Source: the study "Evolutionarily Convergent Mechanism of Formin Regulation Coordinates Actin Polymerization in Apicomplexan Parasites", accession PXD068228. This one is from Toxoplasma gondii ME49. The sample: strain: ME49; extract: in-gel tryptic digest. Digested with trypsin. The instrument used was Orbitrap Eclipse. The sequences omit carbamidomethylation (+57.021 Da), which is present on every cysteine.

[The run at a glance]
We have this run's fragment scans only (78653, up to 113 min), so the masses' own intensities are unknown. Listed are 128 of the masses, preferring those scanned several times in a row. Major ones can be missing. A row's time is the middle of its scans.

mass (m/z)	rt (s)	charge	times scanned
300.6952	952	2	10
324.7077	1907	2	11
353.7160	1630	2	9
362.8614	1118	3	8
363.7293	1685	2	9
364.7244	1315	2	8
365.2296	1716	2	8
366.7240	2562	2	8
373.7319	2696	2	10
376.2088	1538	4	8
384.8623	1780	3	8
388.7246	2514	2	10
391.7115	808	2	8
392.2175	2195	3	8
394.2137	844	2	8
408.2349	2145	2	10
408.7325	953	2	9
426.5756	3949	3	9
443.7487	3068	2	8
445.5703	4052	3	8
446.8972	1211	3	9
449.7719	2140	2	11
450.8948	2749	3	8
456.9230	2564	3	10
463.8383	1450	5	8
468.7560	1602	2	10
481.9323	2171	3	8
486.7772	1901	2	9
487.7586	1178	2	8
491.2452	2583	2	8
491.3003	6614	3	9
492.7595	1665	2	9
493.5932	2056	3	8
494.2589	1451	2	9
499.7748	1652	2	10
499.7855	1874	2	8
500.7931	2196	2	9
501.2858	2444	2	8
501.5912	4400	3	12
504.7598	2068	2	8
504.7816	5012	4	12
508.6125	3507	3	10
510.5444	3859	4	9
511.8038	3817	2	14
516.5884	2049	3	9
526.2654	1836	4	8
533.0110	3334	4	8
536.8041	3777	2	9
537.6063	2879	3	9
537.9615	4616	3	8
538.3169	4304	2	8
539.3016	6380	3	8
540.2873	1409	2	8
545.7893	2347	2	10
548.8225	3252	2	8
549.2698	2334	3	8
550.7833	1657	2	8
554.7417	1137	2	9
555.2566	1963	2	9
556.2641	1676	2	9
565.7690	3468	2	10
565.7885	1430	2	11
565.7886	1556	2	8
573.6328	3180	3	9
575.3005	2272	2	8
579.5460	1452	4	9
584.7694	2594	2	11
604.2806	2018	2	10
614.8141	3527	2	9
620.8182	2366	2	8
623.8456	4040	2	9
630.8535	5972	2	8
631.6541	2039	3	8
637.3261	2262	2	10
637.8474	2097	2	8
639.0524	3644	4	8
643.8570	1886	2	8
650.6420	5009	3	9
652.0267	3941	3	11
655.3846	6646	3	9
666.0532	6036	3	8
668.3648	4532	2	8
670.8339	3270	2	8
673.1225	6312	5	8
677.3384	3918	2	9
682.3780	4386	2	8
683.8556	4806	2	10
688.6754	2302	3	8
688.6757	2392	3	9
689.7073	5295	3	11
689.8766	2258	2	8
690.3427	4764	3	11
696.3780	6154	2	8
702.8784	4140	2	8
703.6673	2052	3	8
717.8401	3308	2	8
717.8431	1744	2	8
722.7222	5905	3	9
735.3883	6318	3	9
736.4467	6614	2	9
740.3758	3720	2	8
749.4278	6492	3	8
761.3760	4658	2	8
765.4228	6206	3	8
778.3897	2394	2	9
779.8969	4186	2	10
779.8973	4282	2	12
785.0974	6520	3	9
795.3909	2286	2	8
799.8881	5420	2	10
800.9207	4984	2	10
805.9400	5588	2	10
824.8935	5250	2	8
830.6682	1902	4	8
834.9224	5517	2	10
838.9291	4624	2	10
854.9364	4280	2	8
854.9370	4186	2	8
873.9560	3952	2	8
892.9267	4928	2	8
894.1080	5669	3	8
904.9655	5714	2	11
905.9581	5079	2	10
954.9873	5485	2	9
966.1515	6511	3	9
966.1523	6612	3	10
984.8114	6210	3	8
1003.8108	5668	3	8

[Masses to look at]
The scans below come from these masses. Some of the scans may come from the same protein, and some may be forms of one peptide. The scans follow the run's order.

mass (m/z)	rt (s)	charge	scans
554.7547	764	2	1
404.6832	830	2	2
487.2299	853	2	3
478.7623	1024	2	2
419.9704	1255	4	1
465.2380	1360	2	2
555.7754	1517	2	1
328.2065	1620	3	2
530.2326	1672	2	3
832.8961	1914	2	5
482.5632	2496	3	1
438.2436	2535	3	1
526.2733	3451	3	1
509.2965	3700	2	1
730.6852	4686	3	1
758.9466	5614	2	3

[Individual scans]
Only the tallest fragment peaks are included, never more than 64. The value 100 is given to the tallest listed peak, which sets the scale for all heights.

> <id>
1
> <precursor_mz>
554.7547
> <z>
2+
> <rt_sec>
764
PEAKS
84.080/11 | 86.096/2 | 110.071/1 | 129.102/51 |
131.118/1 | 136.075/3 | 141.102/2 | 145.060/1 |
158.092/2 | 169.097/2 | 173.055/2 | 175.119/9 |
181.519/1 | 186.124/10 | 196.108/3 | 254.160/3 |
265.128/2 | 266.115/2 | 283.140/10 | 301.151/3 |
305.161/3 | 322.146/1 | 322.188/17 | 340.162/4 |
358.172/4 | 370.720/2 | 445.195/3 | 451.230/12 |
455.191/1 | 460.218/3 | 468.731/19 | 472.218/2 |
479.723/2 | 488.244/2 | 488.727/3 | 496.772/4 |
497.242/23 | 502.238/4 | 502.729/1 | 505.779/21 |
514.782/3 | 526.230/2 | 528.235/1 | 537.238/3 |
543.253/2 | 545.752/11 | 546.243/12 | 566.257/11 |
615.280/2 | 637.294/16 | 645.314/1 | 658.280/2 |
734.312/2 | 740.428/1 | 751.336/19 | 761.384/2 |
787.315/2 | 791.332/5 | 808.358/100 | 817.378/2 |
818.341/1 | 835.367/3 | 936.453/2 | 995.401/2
What each peak is: {"175.12": "y1+ +R", "322.19": "y2+ +F", "451.23": "y3+ +E", "566.26": "y4+ +D", "637.29": "y5+ +A", "751.34": "y6+ +N", "808.36": "y7+ +G", "936.45": "y8+ +K", "468.73": "y8++", "497.24": "y9++ +G", "173.06": "b2+ +DG", "301.15": "b3+ +K", "358.17": "b4+ +G", "472.22": "b5+ +N", "543.25": "b6+ +A", "658.28": "b7+ +D", "787.32": "b8+ +E", "158.09": "y1-NH3+", "305.16": "y2-NH3+", "734.31": "y6-NH3+", "791.33": "y7-NH3+", "460.22": "y8-NH3++", "488.73": "y9-NH3++", "283.14": "b3-H2O+", "340.16": "b4-H2O+", "455.19": "b5-NH3+", "526.23": "b6-NH3+", "145.06": "a2+", "545.75": "parent-H2O++", "546.24": "parent-NH3++", "186.12": "internal GK", "84.08": "immonium K-NH3"}
Best match: DGKGNADEFR
Confidence in the match: 99%
From: Actin depolymerizing factor ADF (ADF, O15902)

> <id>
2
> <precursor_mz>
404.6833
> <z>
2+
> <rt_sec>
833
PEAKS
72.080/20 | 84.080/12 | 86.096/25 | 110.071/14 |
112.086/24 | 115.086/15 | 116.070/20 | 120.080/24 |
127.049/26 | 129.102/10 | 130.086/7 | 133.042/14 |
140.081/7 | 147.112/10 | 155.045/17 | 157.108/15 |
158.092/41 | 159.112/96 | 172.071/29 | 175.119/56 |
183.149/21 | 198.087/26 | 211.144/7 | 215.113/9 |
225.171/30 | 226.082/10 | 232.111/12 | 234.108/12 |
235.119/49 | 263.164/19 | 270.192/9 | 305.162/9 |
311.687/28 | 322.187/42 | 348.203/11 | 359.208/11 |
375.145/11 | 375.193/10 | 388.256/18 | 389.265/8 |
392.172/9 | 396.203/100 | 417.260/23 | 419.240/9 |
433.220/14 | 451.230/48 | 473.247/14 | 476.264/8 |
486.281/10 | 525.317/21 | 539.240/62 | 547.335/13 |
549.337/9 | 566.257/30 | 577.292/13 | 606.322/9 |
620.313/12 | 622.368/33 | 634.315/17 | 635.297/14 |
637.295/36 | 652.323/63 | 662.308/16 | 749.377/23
Against scan 1, the neutral mass is about 300.14 Da lighter. Shared peaks include that scan's y1+, y2+, y3+, y4+ and y5+. Moved by the same mass: that scan's b5+ to 172.07 (b2+ here).
What each peak is: {"175.12": "y1+ +R", "322.19": "y2+ +F", "451.23": "y3+ +E", "566.26": "y4+ +D", "637.30": "y5+ +A", "172.07": "b2+ +GN", "157.11": "y1-H2O+", "158.09": "y1-NH3+", "305.16": "y2-NH3+", "433.22": "y3-H2O+", "155.05": "b2-NH3+", "226.08": "b3-NH3+", "215.11": "a3+", "112.09": "immonium R-NH3", "120.08": "immonium F"}
Best match: GNADEFR
Confidence in the match: 99%
From: Actin depolymerizing factor ADF (ADF, O15902)

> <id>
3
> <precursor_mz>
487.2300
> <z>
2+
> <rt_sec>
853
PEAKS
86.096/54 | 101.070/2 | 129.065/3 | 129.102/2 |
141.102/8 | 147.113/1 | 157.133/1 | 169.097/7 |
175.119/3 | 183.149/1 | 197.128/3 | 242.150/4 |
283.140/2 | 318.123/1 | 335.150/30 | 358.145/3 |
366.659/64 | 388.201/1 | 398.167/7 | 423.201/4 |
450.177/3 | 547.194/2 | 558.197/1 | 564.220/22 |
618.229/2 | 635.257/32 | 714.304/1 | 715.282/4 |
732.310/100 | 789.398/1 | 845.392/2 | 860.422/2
What each peak is: {"175.12": "y1+ +R", "335.15": "y2+ +C", "450.18": "y3+ +D", "564.22": "y4+ +N", "635.26": "y5+ +A", "732.31": "y6+ +P", "366.66": "y6++", "845.39": "y7+ +L", "423.20": "y7++", "129.07": "b2+ +GA", "242.15": "b3+ +L", "318.12": "y2-NH3+", "547.19": "y4-NH3+", "618.23": "y5-NH3+", "714.30": "y6-H2O+", "715.28": "y6-NH3+", "358.15": "y6-NH3++", "101.07": "a2+", "141.10": "internal PA-CO", "169.10": "internal PA", "283.14": "internal PAN", "398.17": "internal PAND", "558.20": "internal PANDC", "86.10": "immonium L/I"}
Best match: GALPANDCR
Confidence in the match: 99%
From: Actin depolymerizing factor ADF (ADF, O15902)

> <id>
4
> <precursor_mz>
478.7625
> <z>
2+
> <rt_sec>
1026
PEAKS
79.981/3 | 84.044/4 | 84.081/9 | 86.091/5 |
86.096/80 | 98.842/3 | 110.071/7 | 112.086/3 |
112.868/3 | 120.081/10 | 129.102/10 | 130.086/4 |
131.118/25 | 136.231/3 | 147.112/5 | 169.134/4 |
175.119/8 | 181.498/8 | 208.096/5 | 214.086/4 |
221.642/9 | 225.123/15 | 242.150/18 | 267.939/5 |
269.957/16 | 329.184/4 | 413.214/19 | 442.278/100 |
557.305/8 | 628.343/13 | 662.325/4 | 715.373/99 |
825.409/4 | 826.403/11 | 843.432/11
What each peak is: {"175.12": "y1+ +R", "442.28": "y4+ +PVA", "221.64": "y4++", "557.31": "y5+ +D", "628.34": "y6+ +A", "715.37": "y7+ +S", "843.43": "y8+ +Q", "242.15": "b2+ +IQ", "329.18": "b3+ +S", "826.40": "y8-NH3+", "413.21": "y8-H2O++", "225.12": "b2-NH3+", "84.04": "immonium Q-NH3", "86.10": "immonium L/I", "112.09": "immonium R-NH3"}
Best match: IQSADPVAR
Confidence in the match: 99%
From: DNA-directed RNA polymerase II RPB5 (POLR2E, A0A125YNC1)

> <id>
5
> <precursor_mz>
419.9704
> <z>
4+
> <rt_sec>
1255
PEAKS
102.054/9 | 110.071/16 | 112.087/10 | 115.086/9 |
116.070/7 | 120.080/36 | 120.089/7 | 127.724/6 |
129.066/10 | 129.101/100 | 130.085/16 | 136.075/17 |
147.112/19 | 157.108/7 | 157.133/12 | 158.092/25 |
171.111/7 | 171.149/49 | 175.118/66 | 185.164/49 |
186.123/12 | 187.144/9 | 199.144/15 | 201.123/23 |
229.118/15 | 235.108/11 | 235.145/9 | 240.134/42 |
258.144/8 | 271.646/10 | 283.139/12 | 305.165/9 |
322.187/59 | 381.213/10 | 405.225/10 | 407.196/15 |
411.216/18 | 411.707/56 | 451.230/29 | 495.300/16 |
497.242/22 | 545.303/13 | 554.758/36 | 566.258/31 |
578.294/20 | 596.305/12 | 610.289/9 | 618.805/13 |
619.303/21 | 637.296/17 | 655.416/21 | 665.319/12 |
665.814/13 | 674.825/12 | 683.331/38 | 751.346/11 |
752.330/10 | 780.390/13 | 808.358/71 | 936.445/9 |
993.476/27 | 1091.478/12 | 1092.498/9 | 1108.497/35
Against scan 1, the neutral mass is about 568.36 Da heavier. The peaks in common include that scan's y2+, y3+, y4+, y5+, y6+, y7+, y8+ and y9++.
What each peak is: {"175.12": "y1+ +R", "322.19": "y2+ +F", "451.23": "y3+ +E", "566.26": "y4+ +D", "637.30": "y5+ +A", "751.35": "y6+ +N", "808.36": "y7+ +G", "936.45": "y8+ +K", "993.48": "y9+ +G", "497.24": "y9++", "1108.50": "y10+ +D", "554.76": "y10++", "618.81": "y11++ +K", "683.33": "y12++ +E", "157.11": "y1-H2O+", "158.09": "y1-NH3+", "305.17": "y2-NH3+", "1091.48": "y10-NH3+", "610.29": "y11-NH3++", "185.16": "a2+", "171.15": "internal VV-CO", "186.12": "internal GK", "199.14": "internal VV", "201.12": "internal VE-CO", "229.12": "internal VE", "240.13": "internal EK-H2O", "258.14": "internal EK", "102.05": "immonium E", "112.09": "immonium R-NH3", "120.08": "immonium F", "619.30": "y11++ isotope"}
Best match: IVVEKDGKGNADEFR
Confidence in the match: 99%
From: Actin depolymerizing factor ADF (ADF, O15902)

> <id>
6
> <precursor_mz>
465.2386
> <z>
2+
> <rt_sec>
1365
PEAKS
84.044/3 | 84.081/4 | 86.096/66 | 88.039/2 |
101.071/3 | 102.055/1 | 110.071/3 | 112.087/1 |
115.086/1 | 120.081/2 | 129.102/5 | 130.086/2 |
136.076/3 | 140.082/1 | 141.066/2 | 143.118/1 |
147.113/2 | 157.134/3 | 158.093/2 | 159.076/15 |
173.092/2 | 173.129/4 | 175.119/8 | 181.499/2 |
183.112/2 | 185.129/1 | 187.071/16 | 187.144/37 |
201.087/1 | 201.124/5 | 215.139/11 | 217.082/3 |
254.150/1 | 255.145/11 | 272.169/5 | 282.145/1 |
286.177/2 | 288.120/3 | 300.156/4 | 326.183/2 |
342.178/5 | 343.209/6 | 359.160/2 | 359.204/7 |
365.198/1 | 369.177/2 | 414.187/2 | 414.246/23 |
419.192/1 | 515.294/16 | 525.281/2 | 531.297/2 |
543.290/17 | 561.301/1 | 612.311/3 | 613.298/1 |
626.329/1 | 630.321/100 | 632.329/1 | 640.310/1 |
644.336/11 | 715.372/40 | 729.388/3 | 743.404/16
What each peak is: {"175.12": "y1+ +R", "272.17": "y2+ +P", "343.21": "y3+ +A", "414.25": "y4+ +A", "543.29": "y5+ +E", "630.32": "y6+ +S", "743.40": "y7+ +I", "187.07": "b2+ +DA", "300.16": "b3+ +I", "158.09": "y1-NH3+", "255.15": "y2-NH3+", "326.18": "y3-NH3+", "525.28": "y5-H2O+", "612.31": "y6-H2O+", "613.30": "y6-NH3+", "282.15": "b3-H2O+", "369.18": "b4-H2O+", "88.04": "a1+", "159.08": "a2+", "157.13": "internal AI-CO", "173.09": "internal EA-CO", "173.13": "internal IS-CO", "183.11": "internal IS-H2O", "185.13": "internal AI", "201.09": "internal EA", "201.12": "internal IS", "217.08": "internal SE", "288.12": "internal SEA", "84.04": "immonium E-H2O", "86.10": "immonium L/I", "102.06": "immonium E", "112.09": "immonium R-NH3"}
Best match: DAISEAAPR
Confidence in the match: 99%
From: DNA-directed RNA polymerase II RPB5 (POLR2E, A0A125YNC1)

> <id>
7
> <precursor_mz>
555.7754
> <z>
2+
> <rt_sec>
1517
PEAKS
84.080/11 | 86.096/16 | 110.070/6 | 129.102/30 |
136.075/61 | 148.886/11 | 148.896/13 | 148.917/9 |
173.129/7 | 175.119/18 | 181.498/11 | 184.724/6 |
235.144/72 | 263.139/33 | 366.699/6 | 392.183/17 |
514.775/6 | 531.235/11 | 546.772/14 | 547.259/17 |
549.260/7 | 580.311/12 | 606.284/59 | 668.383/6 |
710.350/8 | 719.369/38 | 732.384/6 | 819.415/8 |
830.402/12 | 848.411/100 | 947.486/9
What each peak is: {"175.12": "y1+ +R", "549.26": "y5+", "606.28": "y6+ +G", "719.37": "y7+ +L", "848.41": "y8+ +E", "947.49": "y9+ +V", "263.14": "b2+ +YV", "392.18": "b3+ +E", "830.40": "y8-H2O+", "235.14": "a2+", "546.77": "parent-H2O++", "547.26": "parent-NH3++", "86.10": "immonium L/I", "136.08": "immonium Y"}
Best match: YVELGTSGER
Confidence in the match: 99%
From: Rhoptry neck protein RON10 (RON10, S8F7R7)

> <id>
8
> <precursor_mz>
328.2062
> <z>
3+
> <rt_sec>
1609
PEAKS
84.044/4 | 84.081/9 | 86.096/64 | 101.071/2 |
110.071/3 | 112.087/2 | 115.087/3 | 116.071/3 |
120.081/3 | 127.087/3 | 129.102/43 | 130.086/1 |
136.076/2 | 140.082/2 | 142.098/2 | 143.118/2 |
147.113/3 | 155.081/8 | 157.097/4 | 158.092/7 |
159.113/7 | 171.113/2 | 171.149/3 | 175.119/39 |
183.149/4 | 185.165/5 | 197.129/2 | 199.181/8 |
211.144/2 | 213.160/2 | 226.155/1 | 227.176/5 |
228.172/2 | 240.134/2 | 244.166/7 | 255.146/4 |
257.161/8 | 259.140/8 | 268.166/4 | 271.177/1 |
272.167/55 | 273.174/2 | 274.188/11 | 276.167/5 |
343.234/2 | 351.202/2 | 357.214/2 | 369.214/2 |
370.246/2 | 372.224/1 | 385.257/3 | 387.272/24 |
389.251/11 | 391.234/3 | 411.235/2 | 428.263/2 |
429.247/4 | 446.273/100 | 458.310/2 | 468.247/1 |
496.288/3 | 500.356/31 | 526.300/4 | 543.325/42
What each peak is: {"175.12": "y1+ +R", "385.26": "y3+ +LP", "257.16": "y4++ +Q", "228.17": "b2+ +VK", "357.21": "b3+ +E", "158.09": "y1-NH3+", "255.15": "y2-NH3+", "496.29": "y4-NH3+", "211.14": "b2-NH3+", "84.04": "immonium E-H2O", "84.08": "immonium K-NH3", "86.10": "immonium L/I", "101.07": "immonium Q", "112.09": "immonium R-NH3"}
Best match: VKEIQLPR
Confidence in the match: 85%
From: DNA-directed RNA polymerase II RPB5 (POLR2E, A0A125YNC1)

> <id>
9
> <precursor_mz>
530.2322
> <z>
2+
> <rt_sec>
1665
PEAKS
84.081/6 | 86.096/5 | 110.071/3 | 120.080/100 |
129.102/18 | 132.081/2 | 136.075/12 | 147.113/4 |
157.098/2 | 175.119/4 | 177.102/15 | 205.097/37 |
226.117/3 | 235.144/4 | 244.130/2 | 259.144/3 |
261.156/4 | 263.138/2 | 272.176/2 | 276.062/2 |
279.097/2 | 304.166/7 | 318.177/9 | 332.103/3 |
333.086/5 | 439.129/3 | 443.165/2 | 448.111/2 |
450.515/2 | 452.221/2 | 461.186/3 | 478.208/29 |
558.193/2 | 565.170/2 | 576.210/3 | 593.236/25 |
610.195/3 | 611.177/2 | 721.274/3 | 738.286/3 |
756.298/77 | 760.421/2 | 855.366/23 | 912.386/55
What each peak is: {"147.11": "y1+ +K", "261.16": "y2+ +N", "318.18": "y3+ +G", "478.21": "y4+ +C", "593.24": "y5+ +D", "756.30": "y6+ +Y", "855.37": "y7+ +V", "912.39": "y8+ +G", "205.10": "b2+ +FG", "304.17": "b3+ +V", "129.10": "y1-H2O+", "244.13": "y2-NH3+", "461.19": "y4-NH3+", "576.21": "y5-NH3+", "738.29": "y6-H2O+", "177.10": "a2+", "157.10": "internal GV", "235.14": "internal VY-CO", "263.14": "internal VY", "279.10": "internal YD", "332.10": "internal CGN", "333.09": "internal DCG", "439.13": "internal YDC", "84.08": "immonium K-NH3", "120.08": "immonium F", "136.08": "immonium Y"}
Best match: FGVYDCGNK
Confidence in the match: 99%
From: a variant or close relative of Actin depolymerizing factor ADF (ADF, O15902)

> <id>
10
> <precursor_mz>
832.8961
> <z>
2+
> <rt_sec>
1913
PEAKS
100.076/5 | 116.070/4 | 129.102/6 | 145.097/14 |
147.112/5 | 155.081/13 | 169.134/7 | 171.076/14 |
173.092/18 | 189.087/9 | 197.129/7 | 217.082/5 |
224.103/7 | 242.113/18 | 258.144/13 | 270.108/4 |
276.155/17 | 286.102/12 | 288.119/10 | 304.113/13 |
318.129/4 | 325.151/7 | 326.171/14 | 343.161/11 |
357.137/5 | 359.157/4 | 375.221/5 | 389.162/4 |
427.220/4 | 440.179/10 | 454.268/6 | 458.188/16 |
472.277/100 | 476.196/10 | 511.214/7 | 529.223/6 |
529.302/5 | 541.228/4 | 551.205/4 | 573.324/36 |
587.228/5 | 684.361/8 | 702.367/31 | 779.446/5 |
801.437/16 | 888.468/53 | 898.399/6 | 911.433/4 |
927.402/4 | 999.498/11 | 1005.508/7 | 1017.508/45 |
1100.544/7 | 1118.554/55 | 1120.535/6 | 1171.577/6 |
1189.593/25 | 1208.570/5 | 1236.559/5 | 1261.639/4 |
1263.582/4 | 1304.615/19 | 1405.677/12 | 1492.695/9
What each peak is: {"147.11": "y1+ +K", "276.16": "y2+ +E", "375.22": "y3+ +V", "472.28": "y4+ +P", "573.32": "y5+ +T", "702.37": "y6+ +E", "801.44": "y7+ +V", "888.47": "y8+ +S", "1017.51": "y9+ +E", "1118.55": "y10+ +T", "1189.59": "y11+ +A", "1304.62": "y12+ +D", "1405.68": "y13+ +T", "1492.70": "y14+ +S", "173.09": "b2+ +AT", "476.20": "b5+ +STD", "129.10": "y1-H2O+", "258.14": "y2-H2O+", "454.27": "y4-H2O+", "684.36": "y6-H2O+", "999.50": "y9-H2O+", "1100.54": "y10-H2O+", "1171.58": "y11-H2O+", "155.08": "b2-H2O+", "242.11": "b3-H2O+", "343.16": "b4-H2O+", "458.19": "b5-H2O+", "529.22": "b6-H2O+", "145.10": "a2+", "169.13": "internal PV-CO", "171.08": "internal TS-H2O", "189.09": "internal TS", "197.13": "internal PV", "217.08": "internal TD", "270.11": "internal TDA-H2O", "286.10": "internal STD-H2O", "288.12": "internal TDA", "304.11": "internal STD", "318.13": "internal TES", "326.17": "internal PVE", "427.22": "internal VETP"}
Best match: ATSTDATESVETPVEK
Confidence in the match: 99%
From: Rhoptry neck protein RON10 (RON10, S8F7R7)

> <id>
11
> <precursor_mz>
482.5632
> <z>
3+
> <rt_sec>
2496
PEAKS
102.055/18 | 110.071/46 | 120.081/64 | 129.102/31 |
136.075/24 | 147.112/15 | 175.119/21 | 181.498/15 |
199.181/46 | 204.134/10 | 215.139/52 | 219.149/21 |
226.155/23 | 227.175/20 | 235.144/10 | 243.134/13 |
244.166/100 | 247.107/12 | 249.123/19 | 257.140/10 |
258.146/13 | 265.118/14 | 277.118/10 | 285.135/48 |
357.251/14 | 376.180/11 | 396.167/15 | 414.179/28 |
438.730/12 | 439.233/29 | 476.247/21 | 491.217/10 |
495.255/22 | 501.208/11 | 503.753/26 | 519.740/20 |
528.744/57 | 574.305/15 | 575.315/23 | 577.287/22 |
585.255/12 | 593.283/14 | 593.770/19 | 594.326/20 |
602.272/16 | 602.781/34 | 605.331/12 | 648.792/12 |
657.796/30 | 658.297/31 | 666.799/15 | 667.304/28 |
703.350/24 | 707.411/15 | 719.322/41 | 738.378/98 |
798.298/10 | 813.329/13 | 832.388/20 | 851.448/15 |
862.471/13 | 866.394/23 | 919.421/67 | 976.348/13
What each peak is: {"147.11": "y1+ +K", "244.17": "y2+ +P", "357.25": "y3+ +L", "574.31": "y5+ +GC", "703.35": "y6+ +E", "832.39": "y7+ +E", "919.42": "y8+ +S", "528.74": "y9++ +H", "602.27": "y10++ +F", "666.80": "y11++ +E", "243.13": "b2+ +LE", "129.10": "y1-H2O+", "226.16": "y2-H2O+", "519.74": "y9-H2O++", "593.77": "y10-NH3++", "657.80": "y11-H2O++", "215.14": "a2+", "396.17": "internal EFH-H2O", "414.18": "internal EFH", "501.21": "internal EFHS", "102.06": "immonium E", "110.07": "immonium H", "120.08": "immonium F", "658.30": "y11-H2O++ isotope"}
Best match: LEFHSEEGCLPK
Confidence in the match: 99%
From: Rhoptry neck protein RON10 (RON10, S8F7R7)

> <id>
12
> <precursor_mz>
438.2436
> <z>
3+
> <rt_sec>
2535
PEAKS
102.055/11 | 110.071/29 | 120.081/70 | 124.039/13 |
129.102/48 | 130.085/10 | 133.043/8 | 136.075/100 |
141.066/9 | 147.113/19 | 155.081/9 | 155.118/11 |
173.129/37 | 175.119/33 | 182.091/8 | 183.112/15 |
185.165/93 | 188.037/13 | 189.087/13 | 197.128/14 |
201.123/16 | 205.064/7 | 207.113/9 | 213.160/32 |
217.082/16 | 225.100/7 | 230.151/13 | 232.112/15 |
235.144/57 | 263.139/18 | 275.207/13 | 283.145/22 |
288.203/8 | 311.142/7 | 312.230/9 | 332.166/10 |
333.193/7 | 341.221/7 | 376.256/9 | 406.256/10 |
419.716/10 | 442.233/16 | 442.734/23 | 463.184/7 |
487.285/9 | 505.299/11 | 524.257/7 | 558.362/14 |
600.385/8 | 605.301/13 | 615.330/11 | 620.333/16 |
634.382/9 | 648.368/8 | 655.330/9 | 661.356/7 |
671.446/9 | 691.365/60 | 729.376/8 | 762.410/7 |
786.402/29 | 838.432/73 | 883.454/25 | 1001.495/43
What each peak is: {"147.11": "y1+ +K", "275.21": "y2+ +K", "376.26": "y3+ +T", "505.30": "y4+ +E", "691.37": "y6+ +AD", "838.43": "y7+ +F", "419.72": "y7++", "1001.50": "y8+ +Y", "213.16": "b2+ +VI", "312.23": "b3+ +V", "129.10": "y1-H2O+", "130.09": "y1-NH3+", "487.29": "y4-H2O+", "185.17": "a2+", "230.15": "internal TK", "235.14": "internal VY-CO", "263.14": "internal VY", "283.15": "internal YF-CO", "311.14": "internal YF", "463.18": "internal FADE", "102.06": "immonium E", "120.08": "immonium F", "136.08": "immonium Y"}
Best match: VIVYFADETKK
Confidence in the match: 99%
From: DNA-directed RNA polymerase II RPB5 (POLR2E, A0A125YNC1)

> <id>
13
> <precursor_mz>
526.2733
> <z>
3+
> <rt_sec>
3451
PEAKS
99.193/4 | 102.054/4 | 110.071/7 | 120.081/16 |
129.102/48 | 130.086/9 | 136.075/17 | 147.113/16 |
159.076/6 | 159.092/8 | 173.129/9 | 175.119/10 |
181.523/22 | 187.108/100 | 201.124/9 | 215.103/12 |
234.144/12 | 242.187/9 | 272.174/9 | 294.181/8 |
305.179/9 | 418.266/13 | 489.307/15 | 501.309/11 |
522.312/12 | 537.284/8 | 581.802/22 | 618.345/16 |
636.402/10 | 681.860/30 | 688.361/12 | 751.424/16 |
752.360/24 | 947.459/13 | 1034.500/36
What each peak is: {"147.11": "y1+ +K", "234.14": "y2+ +S", "305.18": "y3+ +A", "418.27": "y4+ +I", "489.31": "y5+ +A", "618.35": "y6+ +E", "947.46": "y9+ +EAE", "1034.50": "y10+ +S", "581.80": "y11++ +K", "681.86": "y13++ +SL", "215.10": "b2+ +DV", "129.10": "y1-H2O+", "130.09": "y1-NH3+", "201.12": "y4-NH3++", "187.11": "a2+", "159.08": "internal AS", "242.19": "internal LK", "102.05": "immonium E"}
Best match: DVSLKSEAEEAIASK
Confidence in the match: 99%
From: Rhoptry neck protein RON10 (RON10, S8F7R7)

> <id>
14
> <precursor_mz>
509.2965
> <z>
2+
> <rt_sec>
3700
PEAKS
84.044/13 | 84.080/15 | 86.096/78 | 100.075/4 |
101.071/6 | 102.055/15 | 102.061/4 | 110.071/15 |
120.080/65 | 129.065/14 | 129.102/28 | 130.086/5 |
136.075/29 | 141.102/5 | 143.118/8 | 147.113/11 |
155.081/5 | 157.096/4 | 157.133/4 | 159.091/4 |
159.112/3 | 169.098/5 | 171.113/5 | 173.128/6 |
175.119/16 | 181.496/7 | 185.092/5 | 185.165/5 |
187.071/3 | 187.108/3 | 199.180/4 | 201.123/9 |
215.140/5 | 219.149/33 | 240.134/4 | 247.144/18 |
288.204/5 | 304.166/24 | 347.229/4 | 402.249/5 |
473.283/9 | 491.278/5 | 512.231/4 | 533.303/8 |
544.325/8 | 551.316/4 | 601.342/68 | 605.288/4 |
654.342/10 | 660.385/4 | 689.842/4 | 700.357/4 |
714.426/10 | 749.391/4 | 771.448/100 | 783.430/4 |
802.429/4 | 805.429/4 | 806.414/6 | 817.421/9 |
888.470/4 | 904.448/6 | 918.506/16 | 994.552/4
What each peak is: {"175.12": "y1+ +R", "402.25": "y3+ +IN", "473.28": "y4+ +A", "544.33": "y5+ +A", "601.34": "y6+ +G", "714.43": "y7+ +L", "771.45": "y8+ +G", "247.14": "b2+ +VF", "304.17": "b3+ +G", "219.15": "a2+", "101.07": "internal GA-CO", "129.07": "internal GA", "143.12": "internal GL-CO", "171.11": "internal GL", "86.10": "immonium L/I", "120.08": "immonium F"}
Best match: VFGLGAAINR
Confidence in the match: 99%
From: PRELI family protein (TGME49_254250, S8GT35)

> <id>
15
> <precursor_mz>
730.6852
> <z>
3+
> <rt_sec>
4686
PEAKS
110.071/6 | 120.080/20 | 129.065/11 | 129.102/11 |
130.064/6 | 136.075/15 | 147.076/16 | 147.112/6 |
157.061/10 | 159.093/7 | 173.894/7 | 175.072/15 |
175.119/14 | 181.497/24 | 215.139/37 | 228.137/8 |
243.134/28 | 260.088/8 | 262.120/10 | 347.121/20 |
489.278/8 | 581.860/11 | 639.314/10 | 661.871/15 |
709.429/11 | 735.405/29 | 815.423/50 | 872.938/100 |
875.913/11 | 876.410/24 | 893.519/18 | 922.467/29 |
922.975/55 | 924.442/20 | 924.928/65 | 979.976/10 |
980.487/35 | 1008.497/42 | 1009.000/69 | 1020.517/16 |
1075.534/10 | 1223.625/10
What each peak is: {"175.12": "y1+ +R", "709.43": "y7+", "893.52": "y9+ +PS", "581.86": "y11++ +LR", "661.87": "y12++ +C", "735.41": "y13++ +F", "815.42": "y14++ +C", "872.94": "y15++ +D", "922.47": "y16++ +V", "979.98": "y17++ +D", "1008.50": "y18++ +G", "175.07": "b2+ +SS", "347.12": "b4+ +GD", "157.06": "b2-H2O+", "147.08": "a2+", "260.09": "internal SGD", "120.08": "immonium F", "922.98": "y16++ isotope", "1009.00": "y18++ isotope"}
Best match: SSGDVDCFCLRPSPGGLLPR
Confidence in the match: 99%
From: PRELI family protein (TGME49_254250, S8GT35)

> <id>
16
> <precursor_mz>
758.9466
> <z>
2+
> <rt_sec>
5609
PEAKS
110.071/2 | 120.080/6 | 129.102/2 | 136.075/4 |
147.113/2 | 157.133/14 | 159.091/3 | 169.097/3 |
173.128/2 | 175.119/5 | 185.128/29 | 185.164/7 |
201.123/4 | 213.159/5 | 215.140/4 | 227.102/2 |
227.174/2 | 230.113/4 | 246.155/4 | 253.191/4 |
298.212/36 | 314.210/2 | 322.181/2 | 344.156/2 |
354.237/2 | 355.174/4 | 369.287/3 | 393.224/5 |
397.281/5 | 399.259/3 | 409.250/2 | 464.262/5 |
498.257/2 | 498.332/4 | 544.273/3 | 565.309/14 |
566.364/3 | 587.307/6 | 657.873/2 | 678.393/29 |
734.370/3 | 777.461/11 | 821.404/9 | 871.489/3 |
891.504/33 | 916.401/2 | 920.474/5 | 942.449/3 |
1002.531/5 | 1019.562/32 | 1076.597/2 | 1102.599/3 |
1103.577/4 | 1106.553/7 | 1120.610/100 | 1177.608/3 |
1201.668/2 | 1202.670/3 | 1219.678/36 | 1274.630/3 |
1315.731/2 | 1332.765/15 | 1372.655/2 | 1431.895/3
What each peak is: {"175.12": "y1+ +R", "246.16": "y2+ +A", "393.22": "y3+ +F", "464.26": "y4+ +A", "565.31": "y5+ +T", "678.39": "y6+ +L", "777.46": "y7+ +V", "891.50": "y8+ +N", "1019.56": "y9+ +Q", "1120.61": "y10+ +T", "1219.68": "y11+ +V", "1332.77": "y12+ +L", "185.13": "b2+ +AI", "298.21": "b3+ +L", "397.28": "b4+ +V", "498.33": "b5+ +T", "1002.53": "y9-NH3+", "1102.60": "y10-H2O+", "1103.58": "y10-NH3+", "1201.67": "y11-H2O+", "1315.73": "y12-NH3+", "657.87": "y12-H2O++", "157.13": "a2+", "369.29": "a4+", "173.13": "internal VT-CO", "185.16": "internal LV-CO", "201.12": "internal VT", "213.16": "internal LV", "215.14": "internal LT", "227.17": "internal IL", "230.11": "internal TQ", "344.16": "internal TQN", "120.08": "immonium F", "1202.67": "y11-H2O+ isotope"}
Best match: AILVTQNVLTAFAR
Confidence in the match: 99%
From: DNA-directed RNA polymerase II RPB5 (POLR2E, A0A125YNC1)

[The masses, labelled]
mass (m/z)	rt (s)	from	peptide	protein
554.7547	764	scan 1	DGKGNADEFR	ADF
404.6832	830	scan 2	GNADEFR	ADF
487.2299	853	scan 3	GALPANDCR	ADF
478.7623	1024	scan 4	IQSADPVAR	POLR2E
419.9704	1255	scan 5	IVVEKDGKGNADEFR	ADF
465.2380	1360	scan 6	DAISEAAPR	POLR2E
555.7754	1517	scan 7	YVELGTSGER	RON10
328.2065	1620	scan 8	VKEIQLPR	POLR2E
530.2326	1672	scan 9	FGVYDCGNK	a variant or close relative of ADF
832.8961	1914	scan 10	ATSTDATESVETPVEK	RON10
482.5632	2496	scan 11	LEFHSEEGCLPK	RON10
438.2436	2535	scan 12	VIVYFADETKK	POLR2E
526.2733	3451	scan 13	DVSLKSEAEEAIASK	RON10
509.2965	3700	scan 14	VFGLGAAINR	PRELI family protein (S8GT35)
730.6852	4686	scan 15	SSGDVDCFCLRPSPGGLLPR	PRELI family protein (S8GT35)
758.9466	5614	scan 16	AILVTQNVLTAFAR	POLR2E

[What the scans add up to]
- Scans 1, 2, 3, 5 and 9: 5 peptides of Actin depolymerizing factor ADF (ADF, O15902) or of its close relatives.
- Scans 4, 6, 8, 12 and 16: 5 peptides of DNA-directed RNA polymerase II RPB5 (POLR2E, A0A125YNC1). These scans cover residues 66-76, 97-119 and 160-176 of its 205 residues.
- Scans 7, 10, 11 and 13: 4 peptides of Rhoptry neck protein RON10 (RON10, S8F7R7). These scans cover residues 126-135, 306-317, 468-482 and 716-731 of its 835 residues.
- Scans 14 and 15: 2 peptides of PRELI family protein (TGME49_254250, S8GT35). These scans cover residues 133-142 and 330-349 of its 480 residues.